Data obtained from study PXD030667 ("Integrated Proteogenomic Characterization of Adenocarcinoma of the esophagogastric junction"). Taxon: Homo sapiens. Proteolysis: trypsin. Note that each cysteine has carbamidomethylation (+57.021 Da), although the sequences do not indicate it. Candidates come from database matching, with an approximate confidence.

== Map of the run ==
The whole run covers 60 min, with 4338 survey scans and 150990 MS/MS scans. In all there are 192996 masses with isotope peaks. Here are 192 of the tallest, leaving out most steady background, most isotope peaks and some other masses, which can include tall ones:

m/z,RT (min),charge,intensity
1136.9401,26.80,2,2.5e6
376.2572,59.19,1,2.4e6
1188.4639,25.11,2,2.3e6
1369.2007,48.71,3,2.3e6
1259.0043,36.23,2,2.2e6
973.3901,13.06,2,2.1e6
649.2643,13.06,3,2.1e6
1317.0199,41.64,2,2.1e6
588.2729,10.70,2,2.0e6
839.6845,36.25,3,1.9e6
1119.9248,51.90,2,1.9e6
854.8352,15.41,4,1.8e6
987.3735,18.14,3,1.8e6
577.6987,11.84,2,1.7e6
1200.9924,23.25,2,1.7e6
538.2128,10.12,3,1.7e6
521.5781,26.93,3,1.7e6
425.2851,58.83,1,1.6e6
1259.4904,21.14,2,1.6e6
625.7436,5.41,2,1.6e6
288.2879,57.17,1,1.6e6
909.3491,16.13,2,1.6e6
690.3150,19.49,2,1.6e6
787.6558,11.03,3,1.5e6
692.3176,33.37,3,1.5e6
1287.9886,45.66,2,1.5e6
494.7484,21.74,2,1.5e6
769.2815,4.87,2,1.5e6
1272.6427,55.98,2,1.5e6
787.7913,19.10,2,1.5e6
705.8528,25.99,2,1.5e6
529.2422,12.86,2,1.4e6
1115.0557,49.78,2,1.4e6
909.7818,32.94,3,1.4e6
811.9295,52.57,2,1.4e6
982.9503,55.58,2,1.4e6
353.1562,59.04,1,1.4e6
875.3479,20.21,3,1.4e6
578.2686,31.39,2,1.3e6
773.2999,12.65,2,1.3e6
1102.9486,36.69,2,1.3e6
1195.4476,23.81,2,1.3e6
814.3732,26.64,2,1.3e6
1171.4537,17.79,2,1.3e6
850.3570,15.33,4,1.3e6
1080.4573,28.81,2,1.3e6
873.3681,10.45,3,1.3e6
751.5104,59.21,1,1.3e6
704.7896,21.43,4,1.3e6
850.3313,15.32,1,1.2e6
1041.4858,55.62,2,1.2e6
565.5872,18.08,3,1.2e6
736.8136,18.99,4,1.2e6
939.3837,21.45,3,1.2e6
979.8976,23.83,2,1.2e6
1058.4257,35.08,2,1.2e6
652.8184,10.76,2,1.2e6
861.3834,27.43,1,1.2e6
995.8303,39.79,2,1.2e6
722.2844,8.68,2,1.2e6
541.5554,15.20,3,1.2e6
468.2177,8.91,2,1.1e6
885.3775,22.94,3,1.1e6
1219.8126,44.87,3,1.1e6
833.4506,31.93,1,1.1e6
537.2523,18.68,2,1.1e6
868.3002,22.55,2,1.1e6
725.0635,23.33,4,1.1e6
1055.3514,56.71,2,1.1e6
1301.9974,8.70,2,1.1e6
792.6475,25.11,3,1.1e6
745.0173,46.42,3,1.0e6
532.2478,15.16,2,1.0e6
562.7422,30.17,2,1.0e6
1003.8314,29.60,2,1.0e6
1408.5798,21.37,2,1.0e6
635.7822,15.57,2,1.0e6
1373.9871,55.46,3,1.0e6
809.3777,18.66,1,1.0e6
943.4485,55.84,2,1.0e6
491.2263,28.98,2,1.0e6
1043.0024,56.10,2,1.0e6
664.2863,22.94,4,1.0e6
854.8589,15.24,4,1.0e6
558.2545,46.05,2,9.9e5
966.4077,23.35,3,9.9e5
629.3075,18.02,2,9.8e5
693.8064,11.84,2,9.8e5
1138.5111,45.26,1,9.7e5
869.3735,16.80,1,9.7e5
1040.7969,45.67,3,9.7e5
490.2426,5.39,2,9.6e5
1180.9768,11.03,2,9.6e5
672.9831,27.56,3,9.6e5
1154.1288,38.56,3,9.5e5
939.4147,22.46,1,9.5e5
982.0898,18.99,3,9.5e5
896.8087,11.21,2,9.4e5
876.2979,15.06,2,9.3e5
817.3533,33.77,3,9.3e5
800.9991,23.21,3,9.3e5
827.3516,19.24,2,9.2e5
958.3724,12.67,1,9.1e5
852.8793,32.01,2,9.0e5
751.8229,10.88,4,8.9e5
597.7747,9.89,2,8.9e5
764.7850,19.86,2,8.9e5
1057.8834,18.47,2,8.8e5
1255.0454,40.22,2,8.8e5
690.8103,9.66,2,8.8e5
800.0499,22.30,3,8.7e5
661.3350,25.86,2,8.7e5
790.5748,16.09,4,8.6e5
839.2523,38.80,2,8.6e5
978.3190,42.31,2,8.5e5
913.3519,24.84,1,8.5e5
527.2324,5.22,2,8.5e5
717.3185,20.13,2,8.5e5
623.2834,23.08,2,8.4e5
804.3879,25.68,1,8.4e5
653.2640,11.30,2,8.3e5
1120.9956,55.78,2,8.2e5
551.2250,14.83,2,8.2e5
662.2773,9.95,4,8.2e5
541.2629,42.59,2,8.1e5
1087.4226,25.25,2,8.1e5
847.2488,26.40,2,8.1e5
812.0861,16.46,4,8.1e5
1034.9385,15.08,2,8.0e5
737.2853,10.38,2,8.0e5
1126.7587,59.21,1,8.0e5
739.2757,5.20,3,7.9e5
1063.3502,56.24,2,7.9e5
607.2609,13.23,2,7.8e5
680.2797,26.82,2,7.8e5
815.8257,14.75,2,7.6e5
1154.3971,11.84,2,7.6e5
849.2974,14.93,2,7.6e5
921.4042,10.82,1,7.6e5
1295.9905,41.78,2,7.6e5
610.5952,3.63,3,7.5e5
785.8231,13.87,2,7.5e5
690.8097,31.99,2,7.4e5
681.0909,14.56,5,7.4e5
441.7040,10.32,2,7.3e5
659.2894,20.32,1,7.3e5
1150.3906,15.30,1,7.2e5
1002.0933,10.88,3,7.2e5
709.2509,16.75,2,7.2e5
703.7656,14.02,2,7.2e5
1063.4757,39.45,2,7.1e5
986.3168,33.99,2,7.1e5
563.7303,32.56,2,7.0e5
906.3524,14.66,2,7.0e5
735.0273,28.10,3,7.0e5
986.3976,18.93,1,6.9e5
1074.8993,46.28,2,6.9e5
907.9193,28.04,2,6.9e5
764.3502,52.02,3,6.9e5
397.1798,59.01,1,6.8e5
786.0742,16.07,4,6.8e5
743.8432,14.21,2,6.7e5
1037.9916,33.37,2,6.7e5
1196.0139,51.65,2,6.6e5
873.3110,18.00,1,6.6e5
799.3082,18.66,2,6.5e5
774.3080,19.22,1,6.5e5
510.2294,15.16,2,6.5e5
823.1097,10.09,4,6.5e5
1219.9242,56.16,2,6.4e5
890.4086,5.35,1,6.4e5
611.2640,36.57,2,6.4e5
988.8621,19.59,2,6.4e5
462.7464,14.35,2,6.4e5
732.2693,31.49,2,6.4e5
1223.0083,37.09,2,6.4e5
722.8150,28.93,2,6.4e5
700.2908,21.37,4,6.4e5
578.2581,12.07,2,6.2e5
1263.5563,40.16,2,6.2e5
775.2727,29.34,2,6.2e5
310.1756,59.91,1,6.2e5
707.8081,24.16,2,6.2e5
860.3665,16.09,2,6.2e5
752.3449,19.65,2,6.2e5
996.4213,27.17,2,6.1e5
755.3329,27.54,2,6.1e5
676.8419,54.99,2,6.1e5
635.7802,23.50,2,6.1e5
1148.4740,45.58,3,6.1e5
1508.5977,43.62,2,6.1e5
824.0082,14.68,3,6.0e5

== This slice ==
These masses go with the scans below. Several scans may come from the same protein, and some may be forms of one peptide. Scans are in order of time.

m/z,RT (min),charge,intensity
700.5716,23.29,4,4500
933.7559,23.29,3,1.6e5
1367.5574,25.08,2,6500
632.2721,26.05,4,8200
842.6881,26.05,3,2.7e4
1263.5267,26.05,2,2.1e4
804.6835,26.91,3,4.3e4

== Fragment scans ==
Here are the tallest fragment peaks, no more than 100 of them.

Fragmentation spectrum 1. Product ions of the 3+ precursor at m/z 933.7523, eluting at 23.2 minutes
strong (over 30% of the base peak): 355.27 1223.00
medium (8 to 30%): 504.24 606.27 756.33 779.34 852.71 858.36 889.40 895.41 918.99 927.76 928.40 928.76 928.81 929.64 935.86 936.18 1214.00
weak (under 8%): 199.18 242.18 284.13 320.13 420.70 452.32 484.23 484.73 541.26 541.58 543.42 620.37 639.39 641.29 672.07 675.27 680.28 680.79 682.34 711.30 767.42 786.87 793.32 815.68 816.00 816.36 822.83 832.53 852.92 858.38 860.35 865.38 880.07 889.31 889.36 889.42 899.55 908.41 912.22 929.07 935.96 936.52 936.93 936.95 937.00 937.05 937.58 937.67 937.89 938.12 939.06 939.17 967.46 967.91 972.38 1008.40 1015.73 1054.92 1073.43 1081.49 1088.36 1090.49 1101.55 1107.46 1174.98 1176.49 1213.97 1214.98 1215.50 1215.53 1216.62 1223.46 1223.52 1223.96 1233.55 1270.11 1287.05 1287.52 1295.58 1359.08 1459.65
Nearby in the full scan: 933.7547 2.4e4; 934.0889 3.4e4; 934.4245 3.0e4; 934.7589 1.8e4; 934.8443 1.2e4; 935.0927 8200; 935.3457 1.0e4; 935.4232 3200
Fragment matches: 504.24 [y_4], 641.29 [y_5 +H], 756.33 [y_6 +D], 967.46 [y_8 +T[Dehydrated]K], 484.23 [y_8^2], 606.27 [y_10^2 +ED], 860.35 [y_14^2], 1223.00 [y_21^2], 1287.05 [y_22^2 +K], 355.27 [b_3 +LLK], 452.32 [b_4 +P], 767.42 [b_7 +GEE], 1008.40 [y_17-NH3^2], 1214.00 [y_21-H2O^2], 620.37 [b_6-H2O], 908.41 [b_16-NH3^2], 199.18 [a_2], 927.76 [p-H2O^3]
Candidate peptides:
1) LLKPGEEPSEYTDEEDT[Dehydrated]KDHNKQD (confidence 30%)
2) another sequence or form (confidence 70%)
Source protein: Membrane-associated progesterone receptor component 2 (PGRMC2, O15173), if the peptide is right

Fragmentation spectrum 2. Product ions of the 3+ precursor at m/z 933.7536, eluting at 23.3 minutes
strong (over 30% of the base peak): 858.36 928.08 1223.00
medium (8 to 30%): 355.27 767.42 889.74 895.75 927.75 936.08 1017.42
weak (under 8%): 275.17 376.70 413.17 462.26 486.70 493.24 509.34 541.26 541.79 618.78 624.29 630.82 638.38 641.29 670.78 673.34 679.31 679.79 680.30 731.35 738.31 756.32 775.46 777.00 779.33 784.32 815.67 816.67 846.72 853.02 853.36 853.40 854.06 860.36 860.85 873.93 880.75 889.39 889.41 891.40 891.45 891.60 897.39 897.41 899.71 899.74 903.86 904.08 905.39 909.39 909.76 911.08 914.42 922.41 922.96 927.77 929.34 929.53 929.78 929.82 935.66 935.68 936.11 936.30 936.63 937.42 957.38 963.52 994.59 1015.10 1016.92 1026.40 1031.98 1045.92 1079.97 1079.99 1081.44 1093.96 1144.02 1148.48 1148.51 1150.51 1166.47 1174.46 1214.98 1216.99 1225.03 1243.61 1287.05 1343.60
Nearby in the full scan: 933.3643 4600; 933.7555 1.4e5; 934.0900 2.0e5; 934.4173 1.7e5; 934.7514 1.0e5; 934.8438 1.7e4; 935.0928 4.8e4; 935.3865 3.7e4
Fragment matches: 641.29 [y_5], 756.32 [y_6 +D], 493.24 [y_8^2 +TK], 679.79 [y_11^2 +EED], 860.36 [y_14^2 +YT[Dehydrated]D], 1016.92 [y_17^2 +PSE], 1081.44 [y_18^2 +E], 1174.46 [y_20^2 +GE], 1223.00 [y_21^2 +P], 815.67 [y_21^3], 1287.05 [y_22^2 +K], 858.36 [y_22^3], 1343.60 [y_23^2 +L], 355.27 [b_3 +LLK], 509.34 [b_5 +PG], 638.38 [b_6 +E], 767.42 [b_7 +E], 1243.61 [b_11], 1079.99 [b_19^2], 1148.51 [b_20^2 +H], 738.31 [y_6-H2O], 670.78 [y_11-H2O^2], 927.75 [p-H2O^3], 928.08 [p-NH3^3], 413.17 [PGEE internal], 680.30 [y_11^2+i], 1017.42 [y_17^2+i]
Candidate peptides:
1) LLKPGEEPSEYT[Dehydrated]DEEDTKDHNKQD (confidence 30%)
2) LLKPGEEPSEYTDE[Dehydrated]EDTKDHNKQD (confidence 15%)
3) LLKPGEEPSEYTD[Dehydrated]EEDTKDHNKQD (confidence 10%)
4) LLKPGEEPSEYTDEED[Dehydrated]TKDHNKQD (confidence 10%)
5) another sequence or form (confidence 35%)
Too few site-determining ions to place the modification firmly.
Source protein: Membrane-associated progesterone receptor component 2 (PGRMC2, O15173), if the peptide is right

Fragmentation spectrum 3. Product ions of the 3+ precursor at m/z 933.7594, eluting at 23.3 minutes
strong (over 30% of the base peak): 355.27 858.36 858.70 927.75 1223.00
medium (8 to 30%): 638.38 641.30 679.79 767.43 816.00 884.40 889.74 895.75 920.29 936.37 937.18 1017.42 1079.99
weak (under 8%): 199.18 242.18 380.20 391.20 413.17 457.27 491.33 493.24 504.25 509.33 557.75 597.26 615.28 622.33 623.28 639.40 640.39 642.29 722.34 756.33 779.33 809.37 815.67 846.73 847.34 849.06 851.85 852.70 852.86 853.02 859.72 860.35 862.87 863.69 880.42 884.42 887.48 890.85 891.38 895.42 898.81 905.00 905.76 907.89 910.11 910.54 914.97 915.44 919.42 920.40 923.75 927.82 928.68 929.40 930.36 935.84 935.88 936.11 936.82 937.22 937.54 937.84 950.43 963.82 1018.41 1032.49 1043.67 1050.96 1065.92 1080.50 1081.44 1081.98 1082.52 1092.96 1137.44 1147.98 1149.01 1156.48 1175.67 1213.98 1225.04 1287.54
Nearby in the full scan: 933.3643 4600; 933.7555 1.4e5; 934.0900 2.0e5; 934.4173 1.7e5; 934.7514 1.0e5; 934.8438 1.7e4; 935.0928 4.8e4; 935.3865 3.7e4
Fragment matches: 504.25 [y_4], 641.30 [y_5 +H], 756.33 [y_6 +D], 884.42 [y_7 +K], 493.24 [y_8^2 +T], 615.28 [y_10^2 +ED], 679.79 [y_11^2 +E], 860.35 [y_14^2 +YT[Dehydrated]D], 1081.44 [y_18^2], 1223.00 [y_21^2 +PGE], 815.67 [y_21^3], 858.36 [y_22^3 +K], 355.27 [b_3 +LLK], 638.38 [b_6 +PGE], 767.43 [b_7 +E], 907.89 [b_16^2], 1079.99 [b_19^2 +TKD], 623.28 [y_5-H2O], 851.85 [y_14-NH3^2], 1137.44 [y_19-NH3^2], 1213.98 [y_21-H2O^2], 491.33 [b_5-H2O], 199.18 [a_2], 927.75 [p-H2O^3], 858.70 [y_22^3+i]
Candidate peptides:
1) LLKPGEEPSEYT[Dehydrated]DEEDTKDHNKQD (confidence 20%)
2) LLKPGEEPSEYTD[Dehydrated]EEDTKDHNKQD (confidence 10%)
3) LLKPGEEPS[Dehydrated]EYTDEEDTKDHNKQD (confidence 5%)
4) another sequence or form (confidence 65%)
Too few site-determining ions to place the modification firmly.
Source protein: Membrane-associated progesterone receptor component 2 (PGRMC2, O15173), if the peptide is right

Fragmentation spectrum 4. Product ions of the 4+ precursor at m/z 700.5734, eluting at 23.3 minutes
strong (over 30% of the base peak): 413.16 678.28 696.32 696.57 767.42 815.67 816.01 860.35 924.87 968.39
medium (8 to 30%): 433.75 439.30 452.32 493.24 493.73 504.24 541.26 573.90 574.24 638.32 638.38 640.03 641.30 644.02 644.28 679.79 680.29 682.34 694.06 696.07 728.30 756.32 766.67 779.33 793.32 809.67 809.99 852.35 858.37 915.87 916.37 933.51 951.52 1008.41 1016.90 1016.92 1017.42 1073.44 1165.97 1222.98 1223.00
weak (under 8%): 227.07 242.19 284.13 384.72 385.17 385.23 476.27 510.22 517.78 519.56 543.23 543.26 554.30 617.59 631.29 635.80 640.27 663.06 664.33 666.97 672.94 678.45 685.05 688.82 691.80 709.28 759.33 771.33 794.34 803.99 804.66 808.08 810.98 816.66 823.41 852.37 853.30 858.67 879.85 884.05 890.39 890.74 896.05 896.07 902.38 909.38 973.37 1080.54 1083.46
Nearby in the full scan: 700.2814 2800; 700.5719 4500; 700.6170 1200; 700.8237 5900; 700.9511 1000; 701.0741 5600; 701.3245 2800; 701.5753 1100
Fragment matches: 504.24 [y_4], 641.30 [y_5 +H], 756.32 [y_6 +D], 493.24 [y_8^2 +TK], 679.79 [y_11^2 +EED], 728.30 [y_12^2 +D[Dehydrated]], 519.56 [y_13^3 +T], 860.35 [y_14^2 +Y], 573.90 [y_14^3], 924.87 [y_15^2 +E], 968.39 [y_16^2 +S], 1016.92 [y_17^2 +P], 678.28 [y_17^3], 1223.00 [y_21^2], 815.67 [y_21^3], 858.37 [y_22^3 +K], 644.02 [y_22^4], 896.07 [y_23^3 +L], 452.32 [b_4], 638.38 [b_6 +GE], 767.42 [b_7 +E], 951.52 [b_9 +PS], 476.27 [b_9^2], 1080.54 [b_10 +E], 1083.46 [y_9-NH3], 915.87 [y_15-H2O^2], 916.37 [y_15-NH3^2], 1008.41 [y_17-NH3^2], 1165.97 [y_20-NH3^2], 933.51 [b_9-H2O], 664.33 [b_12-NH3^2], 696.07 [p-H2O^4], 696.32 [p-NH3^4], 227.07 [D[Dehydrated]E internal], 413.16 [PGEE internal], 510.22 [PGEEP internal], 574.24 [y_14^3+i], 644.28 [y_22^4+i], 696.57 [p-NH3^4+i], 816.01 [y_21^3+i], 1017.42 [y_17^2+i]
Candidate peptides:
1) LLKPGEEPSEYTD[Dehydrated]EEDTKDHNKQD (confidence 50%)
2) LLKPGEEPSEYT[Dehydrated]DEEDTKDHNKQD (confidence 20%)
3) LLKPGEEPSEYTDE[Dehydrated]EDTKDHNKQD (confidence 5%)
4) LLKPGEEPSEYTDEE[Dehydrated]DTKDHNKQD (confidence 5%)
5) another sequence or form (confidence 20%)
Too few site-determining ions to place the modification firmly.
Source protein: Membrane-associated progesterone receptor component 2 (PGRMC2, O15173), if the peptide is right

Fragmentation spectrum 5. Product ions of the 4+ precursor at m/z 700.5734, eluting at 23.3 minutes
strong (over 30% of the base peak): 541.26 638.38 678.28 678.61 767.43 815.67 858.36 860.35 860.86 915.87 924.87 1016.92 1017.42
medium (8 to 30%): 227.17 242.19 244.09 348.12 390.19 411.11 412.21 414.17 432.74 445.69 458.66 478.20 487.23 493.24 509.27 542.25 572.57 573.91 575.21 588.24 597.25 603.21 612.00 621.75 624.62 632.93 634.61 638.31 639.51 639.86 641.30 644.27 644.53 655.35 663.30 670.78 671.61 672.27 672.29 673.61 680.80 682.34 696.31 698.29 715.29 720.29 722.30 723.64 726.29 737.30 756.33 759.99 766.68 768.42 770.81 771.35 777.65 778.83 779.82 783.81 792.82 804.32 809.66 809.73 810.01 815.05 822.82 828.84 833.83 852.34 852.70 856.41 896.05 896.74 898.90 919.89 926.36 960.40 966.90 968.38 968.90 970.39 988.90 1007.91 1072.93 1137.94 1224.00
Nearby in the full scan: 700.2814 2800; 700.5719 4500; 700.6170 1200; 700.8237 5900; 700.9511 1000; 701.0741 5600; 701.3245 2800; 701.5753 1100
Fragment matches: 390.19 [y_3 +KQD], 641.30 [y_5 +HN], 756.33 [y_6 +D], 493.24 [y_8^2 +TK], 737.30 [y_12^2], 778.83 [y_13^2 +T[Dehydrated]], 860.35 [y_14^2 +Y], 573.91 [y_14^3], 924.87 [y_15^2 +E], 968.38 [y_16^2 +S], 1016.92 [y_17^2 +P], 678.28 [y_17^3], 815.67 [y_21^3], 612.00 [y_21^4], 858.36 [y_22^3 +K], 896.05 [y_23^3 +L], 672.29 [y_23^4], 227.17 [b_2 +LL], 638.38 [b_6], 767.43 [b_7 +E], 432.74 [b_8^2 +P], 244.09 [y_2-H2O], 670.78 [y_11-H2O^2], 915.87 [y_15-H2O^2], 1007.91 [y_17-H2O^2], 1072.93 [y_18-NH3^2], 898.90 [b_16-H2O^2], 696.31 [p-NH3^4], 597.25 [PGEEPS internal], 678.61 [y_17^3+i], 1017.42 [y_17^2+i]
Candidate peptides:
1) LLKPGEEPSEYT[Dehydrated]DEEDTKDHNKQD (confidence 55%)
2) LLKPGEEPSEYTDE[Dehydrated]EDTKDHNKQD (confidence 10%)
3) LLKPGEEPSEYTDEED[Dehydrated]TKDHNKQD (confidence 10%)
4) LLKPGEEPSEYTDEE[Dehydrated]DTKDHNKQD (confidence 10%)
5) another sequence or form (confidence 15%)
Too few site-determining ions to place the modification firmly.
Source protein: Membrane-associated progesterone receptor component 2 (PGRMC2, O15173), if the peptide is right

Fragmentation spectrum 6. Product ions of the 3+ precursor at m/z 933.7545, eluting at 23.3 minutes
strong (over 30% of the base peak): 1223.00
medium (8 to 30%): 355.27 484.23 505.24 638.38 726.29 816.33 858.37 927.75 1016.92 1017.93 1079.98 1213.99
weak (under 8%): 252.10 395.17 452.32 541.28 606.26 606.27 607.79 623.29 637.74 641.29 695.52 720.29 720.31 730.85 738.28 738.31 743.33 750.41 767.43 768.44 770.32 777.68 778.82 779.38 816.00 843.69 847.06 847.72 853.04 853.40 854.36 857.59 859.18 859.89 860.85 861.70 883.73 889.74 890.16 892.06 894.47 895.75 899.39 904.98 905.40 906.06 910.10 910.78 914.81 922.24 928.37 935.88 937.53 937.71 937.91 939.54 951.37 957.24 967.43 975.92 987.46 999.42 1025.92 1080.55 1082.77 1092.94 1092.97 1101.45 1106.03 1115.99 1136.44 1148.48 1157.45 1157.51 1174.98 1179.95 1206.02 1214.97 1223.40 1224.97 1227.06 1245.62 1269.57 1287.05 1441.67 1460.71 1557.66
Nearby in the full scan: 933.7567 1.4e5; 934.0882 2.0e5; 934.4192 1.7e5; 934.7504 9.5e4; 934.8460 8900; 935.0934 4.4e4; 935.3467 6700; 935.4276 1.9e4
Fragment matches: 641.29 [y_5], 738.31 [y_6 +D[Dehydrated]], 484.23 [y_8^2 +TK], 606.26 [y_10^2 +ED], 778.82 [y_13^2 +TDE], 1016.92 [y_17^2], 1223.00 [y_21^2], 1287.05 [y_22^2 +K], 858.37 [y_22^3], 355.27 [b_3 +LLK], 452.32 [b_4 +P], 638.38 [b_6 +GE], 767.43 [b_7 +E], 1080.55 [b_10 +PSE], 967.43 [b_17^2], 1079.98 [b_19^2 +KD[Dehydrated]], 1269.57 [b_22^2 +HNK], 623.29 [y_5-H2O], 720.31 [y_6-H2O], 770.32 [y_13-NH3^2], 1213.99 [y_21-H2O^2], 750.41 [b_7-NH3], 1441.67 [b_13-H2O], 927.75 [p-H2O^3]
Candidate peptides:
1) LLKPGEEPSEYTDEEDTKD[Dehydrated]HNKQD (confidence 60%)
2) LLKPGEEPSEYTDEEDTKDHNKQD[Dehydrated] (confidence 20%)
3) LLKPGEEPSEYTDEEDT[Dehydrated]KDHNKQD (confidence 5%)
4) another sequence or form (confidence 15%)
Too few site-determining ions to place the modification firmly.
Source protein: Membrane-associated progesterone receptor component 2 (PGRMC2, O15173)

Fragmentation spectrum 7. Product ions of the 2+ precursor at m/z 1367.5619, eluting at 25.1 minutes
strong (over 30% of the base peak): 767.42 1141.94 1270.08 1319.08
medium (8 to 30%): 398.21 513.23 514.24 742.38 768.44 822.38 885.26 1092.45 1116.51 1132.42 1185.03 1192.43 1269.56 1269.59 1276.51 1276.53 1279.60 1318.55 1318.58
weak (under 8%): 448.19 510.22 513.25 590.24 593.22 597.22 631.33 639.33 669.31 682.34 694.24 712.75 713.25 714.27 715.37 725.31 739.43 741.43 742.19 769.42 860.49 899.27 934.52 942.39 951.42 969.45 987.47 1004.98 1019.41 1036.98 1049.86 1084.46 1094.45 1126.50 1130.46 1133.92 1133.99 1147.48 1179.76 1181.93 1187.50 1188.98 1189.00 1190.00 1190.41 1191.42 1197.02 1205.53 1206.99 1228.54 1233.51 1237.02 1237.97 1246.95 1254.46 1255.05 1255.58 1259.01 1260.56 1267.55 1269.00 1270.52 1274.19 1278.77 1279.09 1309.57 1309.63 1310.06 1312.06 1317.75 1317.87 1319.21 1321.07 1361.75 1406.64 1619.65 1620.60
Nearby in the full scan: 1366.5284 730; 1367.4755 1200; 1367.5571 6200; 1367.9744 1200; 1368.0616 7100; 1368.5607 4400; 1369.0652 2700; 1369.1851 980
Fragment matches: 398.21 [y_3 +HNK], 513.25 [y_4 +D], 742.38 [y_6 +TK], 1190.41 [y_19^2], 1254.46 [y_20^2 +K], 767.42 [b_7], 1619.65 [b_13], 969.45 [y_8-NH3], 1181.93 [y_19-NH3^2], 1406.64 [b_12-H3PO4], 739.43 [a_7], 1318.58 [p-H3PO4^2]
Candidate peptides:
1) LLKPGEEPS[Phospho]EYT[Phospho]DEEDTKDHNK (confidence 50%)
2) LLKPGEEPS[Phospho]EY[Phospho]TDEEDTKDHNK (confidence 30%)
3) LLKPGEEPSEY[Phospho]T[Phospho]DEEDTKDHNK (confidence 10%)
Too few site-determining ions to place the modification firmly.
Source protein: Membrane-associated progesterone receptor component 2 (PGRMC2, O15173)

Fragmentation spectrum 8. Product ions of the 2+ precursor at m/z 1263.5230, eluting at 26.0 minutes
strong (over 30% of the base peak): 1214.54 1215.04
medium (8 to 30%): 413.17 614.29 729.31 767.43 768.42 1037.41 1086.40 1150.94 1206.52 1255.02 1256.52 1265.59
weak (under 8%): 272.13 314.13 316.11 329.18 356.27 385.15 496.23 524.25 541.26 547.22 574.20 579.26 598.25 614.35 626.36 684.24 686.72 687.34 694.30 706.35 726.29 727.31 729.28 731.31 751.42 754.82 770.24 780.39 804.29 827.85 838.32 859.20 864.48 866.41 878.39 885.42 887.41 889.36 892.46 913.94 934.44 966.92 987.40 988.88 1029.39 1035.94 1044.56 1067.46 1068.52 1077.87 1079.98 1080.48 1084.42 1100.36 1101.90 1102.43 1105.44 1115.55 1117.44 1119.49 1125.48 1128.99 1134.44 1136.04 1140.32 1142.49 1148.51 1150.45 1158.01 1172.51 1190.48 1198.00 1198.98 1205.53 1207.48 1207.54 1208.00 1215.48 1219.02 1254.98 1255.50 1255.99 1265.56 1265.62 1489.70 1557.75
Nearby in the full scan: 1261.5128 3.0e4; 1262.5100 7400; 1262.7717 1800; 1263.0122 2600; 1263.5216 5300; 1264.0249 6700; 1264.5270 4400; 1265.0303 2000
Fragment matches: 385.15 [y_3 +DHN], 614.29 [y_5 +TK], 729.31 [y_6 +D], 987.40 [y_8 +EE], 1102.43 [y_9 +D], 1086.40 [y_18^2], 1150.45 [y_19^2 +K], 767.43 [b_7], 864.48 [b_8 +P], 1128.99 [b_19^2], 1084.42 [y_9-H2O], 988.88 [y_17-H3PO4^2], 1037.41 [y_18-H3PO4^2], 1077.87 [y_18-NH3^2], 1158.01 [y_20-H3PO4^2], 1198.00 [y_20-H2O^2], 1079.98 [b_19-H3PO4^2], 1148.51 [b_20-H3PO4^2], 1214.54 [p-H3PO4^2], 1255.02 [p-NH3^2], 316.11 [GEE internal], 413.17 [PGEE internal], 1080.48 [b_19-H3PO4^2+i], 1215.04 [p-H3PO4^2+i]
Candidate peptides:
1) LLKPGEEPS[Phospho]EYTDEEDTKDHN (confidence 65%)
2) LLKPGEEPSEYT[Phospho]DEEDTKDHN (confidence 35%)
Too few site-determining ions to place the modification firmly.
Source protein: Membrane-associated progesterone receptor component 2 (PGRMC2, O15173)

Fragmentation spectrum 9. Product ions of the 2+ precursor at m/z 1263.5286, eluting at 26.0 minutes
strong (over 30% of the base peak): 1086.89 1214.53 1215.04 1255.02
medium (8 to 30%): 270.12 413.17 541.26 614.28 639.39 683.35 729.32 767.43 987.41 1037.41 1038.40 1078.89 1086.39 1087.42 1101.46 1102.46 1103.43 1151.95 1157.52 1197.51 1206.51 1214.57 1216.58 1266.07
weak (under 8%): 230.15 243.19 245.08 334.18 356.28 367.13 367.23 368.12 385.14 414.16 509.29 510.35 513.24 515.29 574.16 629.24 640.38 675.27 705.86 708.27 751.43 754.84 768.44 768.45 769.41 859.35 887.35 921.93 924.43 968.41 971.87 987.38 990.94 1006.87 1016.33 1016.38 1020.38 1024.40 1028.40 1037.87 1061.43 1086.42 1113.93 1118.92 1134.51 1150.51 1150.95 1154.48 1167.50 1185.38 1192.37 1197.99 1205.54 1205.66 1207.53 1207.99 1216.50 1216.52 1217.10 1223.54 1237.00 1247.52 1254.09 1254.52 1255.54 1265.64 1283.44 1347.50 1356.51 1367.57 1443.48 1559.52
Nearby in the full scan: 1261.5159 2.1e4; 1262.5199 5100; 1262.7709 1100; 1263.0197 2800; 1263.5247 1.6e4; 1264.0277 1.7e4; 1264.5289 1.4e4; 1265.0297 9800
Fragment matches: 270.12 [y_2 +HN], 385.14 [y_3 +D], 513.24 [y_4 +K], 614.28 [y_5 +T], 729.32 [y_6 +D], 987.41 [y_8 +EE], 1283.44 [y_10 +T[Phospho]D], 1037.87 [y_17^2], 1086.39 [y_18^2 +P], 767.43 [b_7], 1197.51 [b_20^2], 367.13 [y_3-H2O], 368.12 [y_3-NH3], 1037.41 [y_18-H3PO4^2], 1101.46 [y_19-H3PO4^2], 1197.99 [y_20-H2O^2], 1214.53 [p-H3PO4^2], 1254.52 [p-H2O^2], 1255.02 [p-NH3^2], 413.17 [PGEE internal], 1086.89 [y_18^2+i], 1215.04 [p-H3PO4^2+i]
Candidate peptides:
1) LLKPGEEPSEYT[Phospho]DEEDTKDHN (confidence 70%)
2) LLKPGEEPS[Phospho]EYTDEEDTKDHN (confidence 25%)
Too few site-determining ions to place the modification firmly.
Source protein: Membrane-associated progesterone receptor component 2 (PGRMC2, O15173)

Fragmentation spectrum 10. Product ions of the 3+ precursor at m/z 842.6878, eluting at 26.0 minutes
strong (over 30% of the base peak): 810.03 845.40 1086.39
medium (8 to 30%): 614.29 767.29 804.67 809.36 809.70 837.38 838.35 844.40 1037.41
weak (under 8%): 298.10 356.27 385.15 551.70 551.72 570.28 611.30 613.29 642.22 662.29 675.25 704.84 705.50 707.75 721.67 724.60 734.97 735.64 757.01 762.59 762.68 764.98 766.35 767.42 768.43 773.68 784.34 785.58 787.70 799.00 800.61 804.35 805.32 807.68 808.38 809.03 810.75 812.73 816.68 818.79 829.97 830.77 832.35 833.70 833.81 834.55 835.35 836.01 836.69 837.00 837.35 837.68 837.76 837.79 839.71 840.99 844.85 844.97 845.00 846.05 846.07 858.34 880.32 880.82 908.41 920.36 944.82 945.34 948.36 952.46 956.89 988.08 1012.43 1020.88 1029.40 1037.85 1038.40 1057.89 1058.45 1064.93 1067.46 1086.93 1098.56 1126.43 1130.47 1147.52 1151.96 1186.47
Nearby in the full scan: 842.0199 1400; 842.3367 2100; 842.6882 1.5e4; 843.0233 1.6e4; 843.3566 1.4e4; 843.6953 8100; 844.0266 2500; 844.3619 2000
Fragment matches: 385.15 [y_3 +DHN], 614.29 [y_5 +TK], 858.34 [y_7 +ED], 551.72 [y_9^2 +DE], 642.22 [y_10^2 +T[Phospho]], 880.32 [y_14^2], 1086.39 [y_18^2], 724.60 [y_18^3], 767.42 [b_7], 956.89 [b_16^2], 1037.41 [y_18-H3PO4^2], 810.03 [p-H3PO4^3], 836.69 [p-H2O^3], 837.00 [p-NH3^3], 880.82 [y_14^2+i]
Candidate peptides:
1) LLKPGEEPSEYT[Phospho]DEEDTKDHN (confidence 55%)
2) LLKPGEEPSEY[Phospho]TDEEDTKDHN (confidence 15%)
3) LLKPGEEPS[Phospho]EYTDEEDTKDHN (confidence 10%)
4) another sequence or form (confidence 20%)
Too few site-determining ions to place the modification firmly.
Source protein: Membrane-associated progesterone receptor component 2 (PGRMC2, O15173)

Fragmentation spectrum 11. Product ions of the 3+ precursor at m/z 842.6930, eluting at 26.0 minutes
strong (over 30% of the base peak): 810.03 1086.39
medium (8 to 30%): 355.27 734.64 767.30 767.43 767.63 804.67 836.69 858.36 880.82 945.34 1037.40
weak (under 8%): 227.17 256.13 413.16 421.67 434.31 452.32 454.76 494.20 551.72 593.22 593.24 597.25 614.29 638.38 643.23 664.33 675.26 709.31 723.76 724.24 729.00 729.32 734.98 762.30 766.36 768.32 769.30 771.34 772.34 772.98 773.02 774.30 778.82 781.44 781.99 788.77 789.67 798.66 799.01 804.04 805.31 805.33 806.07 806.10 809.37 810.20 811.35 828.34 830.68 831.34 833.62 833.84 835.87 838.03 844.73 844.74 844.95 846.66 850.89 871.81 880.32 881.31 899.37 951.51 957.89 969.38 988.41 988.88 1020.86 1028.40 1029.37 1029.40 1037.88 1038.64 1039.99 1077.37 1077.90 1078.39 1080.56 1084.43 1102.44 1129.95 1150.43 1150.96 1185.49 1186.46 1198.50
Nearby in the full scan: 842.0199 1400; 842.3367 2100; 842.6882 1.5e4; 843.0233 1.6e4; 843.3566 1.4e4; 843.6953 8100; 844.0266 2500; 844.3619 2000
Fragment matches: 614.29 [y_5], 729.32 [y_6 +D], 858.36 [y_7 +E], 494.20 [y_8^2 +E], 1102.44 [y_9 +D], 551.72 [y_9^2], 723.76 [y_11^2 +YT[Phospho]], 880.32 [y_14^2 +PSE], 1037.88 [y_17^2 +GEE], 1086.39 [y_18^2 +P], 1150.43 [y_19^2 +K], 767.30 [y_19^3], 227.17 [b_2 +LL], 355.27 [b_3 +K], 452.32 [b_4 +P], 638.38 [b_6 +GE], 767.43 [b_7 +E], 951.51 [b_9 +PS], 1080.56 [b_10 +E], 899.37 [b_15^2], 969.38 [y_8-H2O], 1084.43 [y_9-H2O], 593.24 [y_10-H3PO4^2], 831.34 [y_14-H3PO4^2], 871.81 [y_14-NH3^2], 988.88 [y_17-H3PO4^2], 1029.37 [y_17-NH3^2], 1037.40 [y_18-H3PO4^2], 1077.37 [y_18-H2O^2], 1077.90 [y_18-NH3^2], 1198.50 [y_20-NH3^2], 434.31 [b_4-H2O], 810.03 [p-H3PO4^3], 836.69 [p-H2O^3], 413.16 [PGEE internal], 597.25 [PGEEPS internal], 767.63 [y_19^3+i], 880.82 [y_14^2+i]
Candidate peptides:
1) LLKPGEEPSEYT[Phospho]DEEDTKDHN (confidence 95%)
Source protein: Membrane-associated progesterone receptor component 2 (PGRMC2, O15173)

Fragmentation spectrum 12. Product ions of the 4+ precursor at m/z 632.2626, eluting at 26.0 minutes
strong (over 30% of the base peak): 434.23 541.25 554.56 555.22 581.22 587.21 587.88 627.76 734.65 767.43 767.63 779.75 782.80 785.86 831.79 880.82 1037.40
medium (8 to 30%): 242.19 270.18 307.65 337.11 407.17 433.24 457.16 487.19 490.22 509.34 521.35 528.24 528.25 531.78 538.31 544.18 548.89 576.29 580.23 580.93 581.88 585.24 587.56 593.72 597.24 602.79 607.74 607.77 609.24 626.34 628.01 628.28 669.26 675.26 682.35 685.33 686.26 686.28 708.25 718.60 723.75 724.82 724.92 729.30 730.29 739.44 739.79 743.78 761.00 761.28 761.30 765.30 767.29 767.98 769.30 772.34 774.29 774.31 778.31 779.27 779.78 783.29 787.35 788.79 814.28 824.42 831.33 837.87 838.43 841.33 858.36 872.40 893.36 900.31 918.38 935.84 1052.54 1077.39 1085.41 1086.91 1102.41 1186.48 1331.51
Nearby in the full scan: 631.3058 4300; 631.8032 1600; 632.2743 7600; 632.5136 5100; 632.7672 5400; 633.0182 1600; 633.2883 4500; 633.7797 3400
Fragment matches: 307.65 [y_5^2], 729.30 [y_6 +D], 858.36 [y_7 +E], 1102.41 [y_9 +DE], 723.75 [y_11^2 +YT[Phospho]], 831.79 [y_13^2 +SE], 587.21 [y_14^3 +P], 767.29 [y_19^3], 509.34 [b_5], 767.43 [b_7 +EE], 841.33 [y_7-NH3], 1085.41 [y_9-NH3], 779.27 [y_12-H2O^2], 779.75 [y_12-NH3^2], 782.80 [y_13-H3PO4^2], 831.33 [y_14-H3PO4^2], 935.84 [y_15-H2O^2], 1037.40 [y_18-H3PO4^2], 1077.39 [y_18-H2O^2], 531.78 [b_10-H2O^2], 785.86 [b_14-H3PO4^2], 607.77 [p-H3PO4^4], 627.76 [p-H2O^4], 628.01 [p-NH3^4]
Candidate peptides:
1) LLKPGEEPSEYT[Phospho]DEEDTKDHN (confidence 25%)
2) LLKPGEEPSEY[Phospho]TDEEDTKDHN (confidence 5%)
3) another sequence or form (confidence 70%)
Too few site-determining ions to place the modification firmly.
Source protein: Membrane-associated progesterone receptor component 2 (PGRMC2, O15173), if the peptide is right

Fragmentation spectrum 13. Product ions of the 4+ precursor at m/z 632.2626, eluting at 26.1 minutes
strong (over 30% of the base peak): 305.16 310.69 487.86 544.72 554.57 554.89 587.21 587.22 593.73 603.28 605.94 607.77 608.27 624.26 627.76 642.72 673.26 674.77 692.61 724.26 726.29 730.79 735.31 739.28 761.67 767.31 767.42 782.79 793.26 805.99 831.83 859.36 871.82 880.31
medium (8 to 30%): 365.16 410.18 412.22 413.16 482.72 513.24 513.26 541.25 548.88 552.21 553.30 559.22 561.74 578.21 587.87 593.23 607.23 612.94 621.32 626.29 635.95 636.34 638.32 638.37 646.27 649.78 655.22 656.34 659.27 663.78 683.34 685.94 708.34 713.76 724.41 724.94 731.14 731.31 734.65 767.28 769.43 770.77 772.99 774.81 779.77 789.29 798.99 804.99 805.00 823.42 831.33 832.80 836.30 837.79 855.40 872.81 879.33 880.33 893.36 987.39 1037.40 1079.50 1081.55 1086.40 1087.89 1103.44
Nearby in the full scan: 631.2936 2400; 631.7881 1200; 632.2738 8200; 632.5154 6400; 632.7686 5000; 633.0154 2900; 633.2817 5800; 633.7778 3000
Fragment matches: no ion series assigned
Candidate peptides: none found

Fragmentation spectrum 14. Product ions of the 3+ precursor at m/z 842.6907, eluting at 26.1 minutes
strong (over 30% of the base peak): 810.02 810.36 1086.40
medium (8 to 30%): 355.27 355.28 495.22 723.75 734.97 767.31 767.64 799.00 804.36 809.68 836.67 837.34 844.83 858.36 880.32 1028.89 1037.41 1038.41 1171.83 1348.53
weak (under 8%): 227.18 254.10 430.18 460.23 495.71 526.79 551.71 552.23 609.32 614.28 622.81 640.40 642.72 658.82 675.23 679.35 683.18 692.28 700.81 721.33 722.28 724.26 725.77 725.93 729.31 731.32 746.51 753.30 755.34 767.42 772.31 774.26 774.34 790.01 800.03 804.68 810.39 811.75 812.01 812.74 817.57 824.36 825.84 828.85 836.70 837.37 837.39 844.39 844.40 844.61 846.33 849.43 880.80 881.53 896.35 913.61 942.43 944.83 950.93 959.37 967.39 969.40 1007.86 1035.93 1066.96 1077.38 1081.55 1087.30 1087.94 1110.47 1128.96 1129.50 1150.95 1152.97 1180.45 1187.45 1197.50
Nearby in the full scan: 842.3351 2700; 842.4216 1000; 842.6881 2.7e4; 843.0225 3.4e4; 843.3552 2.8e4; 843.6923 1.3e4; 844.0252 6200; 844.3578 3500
Same precursor as scan 11 and at about the same time. Recurring here: that scan's b_7, y_5, y_6, y_7, y_9^2, y_11^2, y_14^2 and y_18^2.
Fragment matches: 614.28 [y_5], 729.31 [y_6 +D], 858.36 [y_7 +E], 551.71 [y_9^2 +DE], 723.75 [y_11^2 +YT[Phospho]], 880.32 [y_14^2 +PSE], 944.83 [y_15^2 +E], 1086.40 [y_18^2 +PGE], 227.18 [b_2 +LL], 355.27 [b_3 +K], 767.42 [b_7], 1128.96 [b_19^2], 1197.50 [b_20^2 +H], 495.22 [y_4-H2O], 969.40 [y_8-H2O], 1348.53 [y_11-H3PO4], 1037.41 [y_18-H3PO4^2], 1077.38 [y_18-H2O^2], 721.33 [b_13-H3PO4^2], 825.84 [b_14-H2O^2], 810.02 [p-H3PO4^3], 836.70 [p-H2O^3], 810.36 [p-H3PO4^3+i]
Candidate peptides:
1) LLKPGEEPSEYT[Phospho]DEEDTKDHN (confidence 75%)
2) LLKPGEEPSEY[Phospho]TDEEDTKDHN (confidence 15%)
3) LLKPGEEPS[Phospho]EYTDEEDTKDHN (confidence 5%)
Too few site-determining ions to place the modification firmly.
Source protein: Membrane-associated progesterone receptor component 2 (PGRMC2, O15173)

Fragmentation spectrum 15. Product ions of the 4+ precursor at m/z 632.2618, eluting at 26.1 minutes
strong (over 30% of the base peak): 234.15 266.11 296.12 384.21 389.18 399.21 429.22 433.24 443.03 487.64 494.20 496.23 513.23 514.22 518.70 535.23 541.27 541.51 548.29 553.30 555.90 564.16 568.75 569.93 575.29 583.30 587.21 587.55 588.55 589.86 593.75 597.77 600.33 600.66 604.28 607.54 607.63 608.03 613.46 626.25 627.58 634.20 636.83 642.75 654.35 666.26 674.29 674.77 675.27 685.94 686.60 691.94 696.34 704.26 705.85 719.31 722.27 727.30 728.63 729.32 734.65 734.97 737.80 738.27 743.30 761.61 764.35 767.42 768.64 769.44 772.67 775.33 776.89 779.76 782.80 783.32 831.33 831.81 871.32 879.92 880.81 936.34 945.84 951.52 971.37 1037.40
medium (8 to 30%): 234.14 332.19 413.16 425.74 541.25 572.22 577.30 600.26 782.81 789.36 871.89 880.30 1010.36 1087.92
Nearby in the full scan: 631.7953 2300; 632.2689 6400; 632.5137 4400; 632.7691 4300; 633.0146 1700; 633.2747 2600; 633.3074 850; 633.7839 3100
Fragment matches: no ion series assigned
Candidate peptides: no peptide assigned

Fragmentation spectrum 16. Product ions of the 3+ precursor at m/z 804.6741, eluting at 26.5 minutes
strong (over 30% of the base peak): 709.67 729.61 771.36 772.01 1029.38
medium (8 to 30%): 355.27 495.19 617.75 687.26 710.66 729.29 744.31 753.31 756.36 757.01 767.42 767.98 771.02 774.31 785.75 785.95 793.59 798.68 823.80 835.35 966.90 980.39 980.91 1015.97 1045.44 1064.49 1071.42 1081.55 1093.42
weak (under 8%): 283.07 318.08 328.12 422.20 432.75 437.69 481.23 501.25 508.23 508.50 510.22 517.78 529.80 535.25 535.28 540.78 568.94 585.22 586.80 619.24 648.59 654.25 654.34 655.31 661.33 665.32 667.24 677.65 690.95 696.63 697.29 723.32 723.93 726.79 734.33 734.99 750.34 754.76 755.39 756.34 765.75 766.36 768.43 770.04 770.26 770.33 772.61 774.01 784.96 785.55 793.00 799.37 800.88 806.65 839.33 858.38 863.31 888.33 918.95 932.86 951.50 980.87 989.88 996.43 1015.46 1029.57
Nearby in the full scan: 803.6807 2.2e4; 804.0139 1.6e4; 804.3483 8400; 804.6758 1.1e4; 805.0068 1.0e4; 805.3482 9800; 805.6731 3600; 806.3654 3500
Relative to scan 11, this peptide measures about 114.06 Da lighter. The peaks in common include that scan's b_3, b_7 and b_9. Moved by the same mass, divided by the ion's charge: that scan's y_7 to 744.31 (y_6 here), y_18^2 to 1029.38 (y_17^2 here), y_19^2 to 1093.42 (y_18^2 here).
Fragment matches: 744.31 [y_6], 980.87 [y_16^2], 1029.38 [y_17^2 +P], 1093.42 [y_18^2 +K], 355.27 [b_3 +LLK], 767.42 [b_7], 432.75 [b_8^2 +P], 951.50 [b_9 +S], 540.78 [b_10^2 +E], 770.33 [b_13^2 +YT[Phospho]D], 1071.42 [y_9-H3PO4], 617.75 [y_10-H3PO4^2], 765.75 [y_12-H2O^2], 774.31 [y_13-H3PO4^2], 980.39 [y_17-H3PO4^2], 772.01 [p-H3PO4^3], 798.68 [p-H2O^3]
Candidate peptides:
1) LLKPGEEPSEYT[Phospho]DEEDTKDH (confidence 75%)
2) LLKPGEEPSEYTDEEDT[Phospho]KDH (confidence 15%)
Too few site-determining ions to place the modification firmly.
Source protein: Membrane-associated progesterone receptor component 2 (PGRMC2, O15173)

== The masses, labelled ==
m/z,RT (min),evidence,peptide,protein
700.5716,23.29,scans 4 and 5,LLKPGEEPSEYT[Dehydrated]DEEDTKDHNKQD (uncertain),"PGRMC2, if the peptide is right"
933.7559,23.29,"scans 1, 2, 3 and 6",LLKPGEEPSEYTDEEDTKD[Dehydrated]HNKQD (site uncertain),PGRMC2
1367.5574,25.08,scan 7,LLKPGEEPS[Phospho]EYT[Phospho]DEEDTKDHNK (site uncertain),PGRMC2
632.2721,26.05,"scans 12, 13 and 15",LLKPGEEPSEYT[Phospho]DEEDTKDHN (only a guess),"PGRMC2, if the peptide is right"
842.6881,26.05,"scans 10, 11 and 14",LLKPGEEPSEYT[Phospho]DEEDTKDHN,PGRMC2
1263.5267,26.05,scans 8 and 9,LLKPGEEPSEYT[Phospho]DEEDTKDHN (site uncertain),PGRMC2
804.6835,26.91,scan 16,LLKPGEEPSEYT[Phospho]DEEDTKDH (site uncertain),PGRMC2

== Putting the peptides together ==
- Scans 6, 7, 8, 9, 10, 11, 14 and 16: 4 peptides of Membrane-associated progesterone receptor component 2 (PGRMC2, O15173). These scans cover residues 200-223 of its 223 residues. Scans 1, 2, 3, 4, 5 and 12 may belong here too.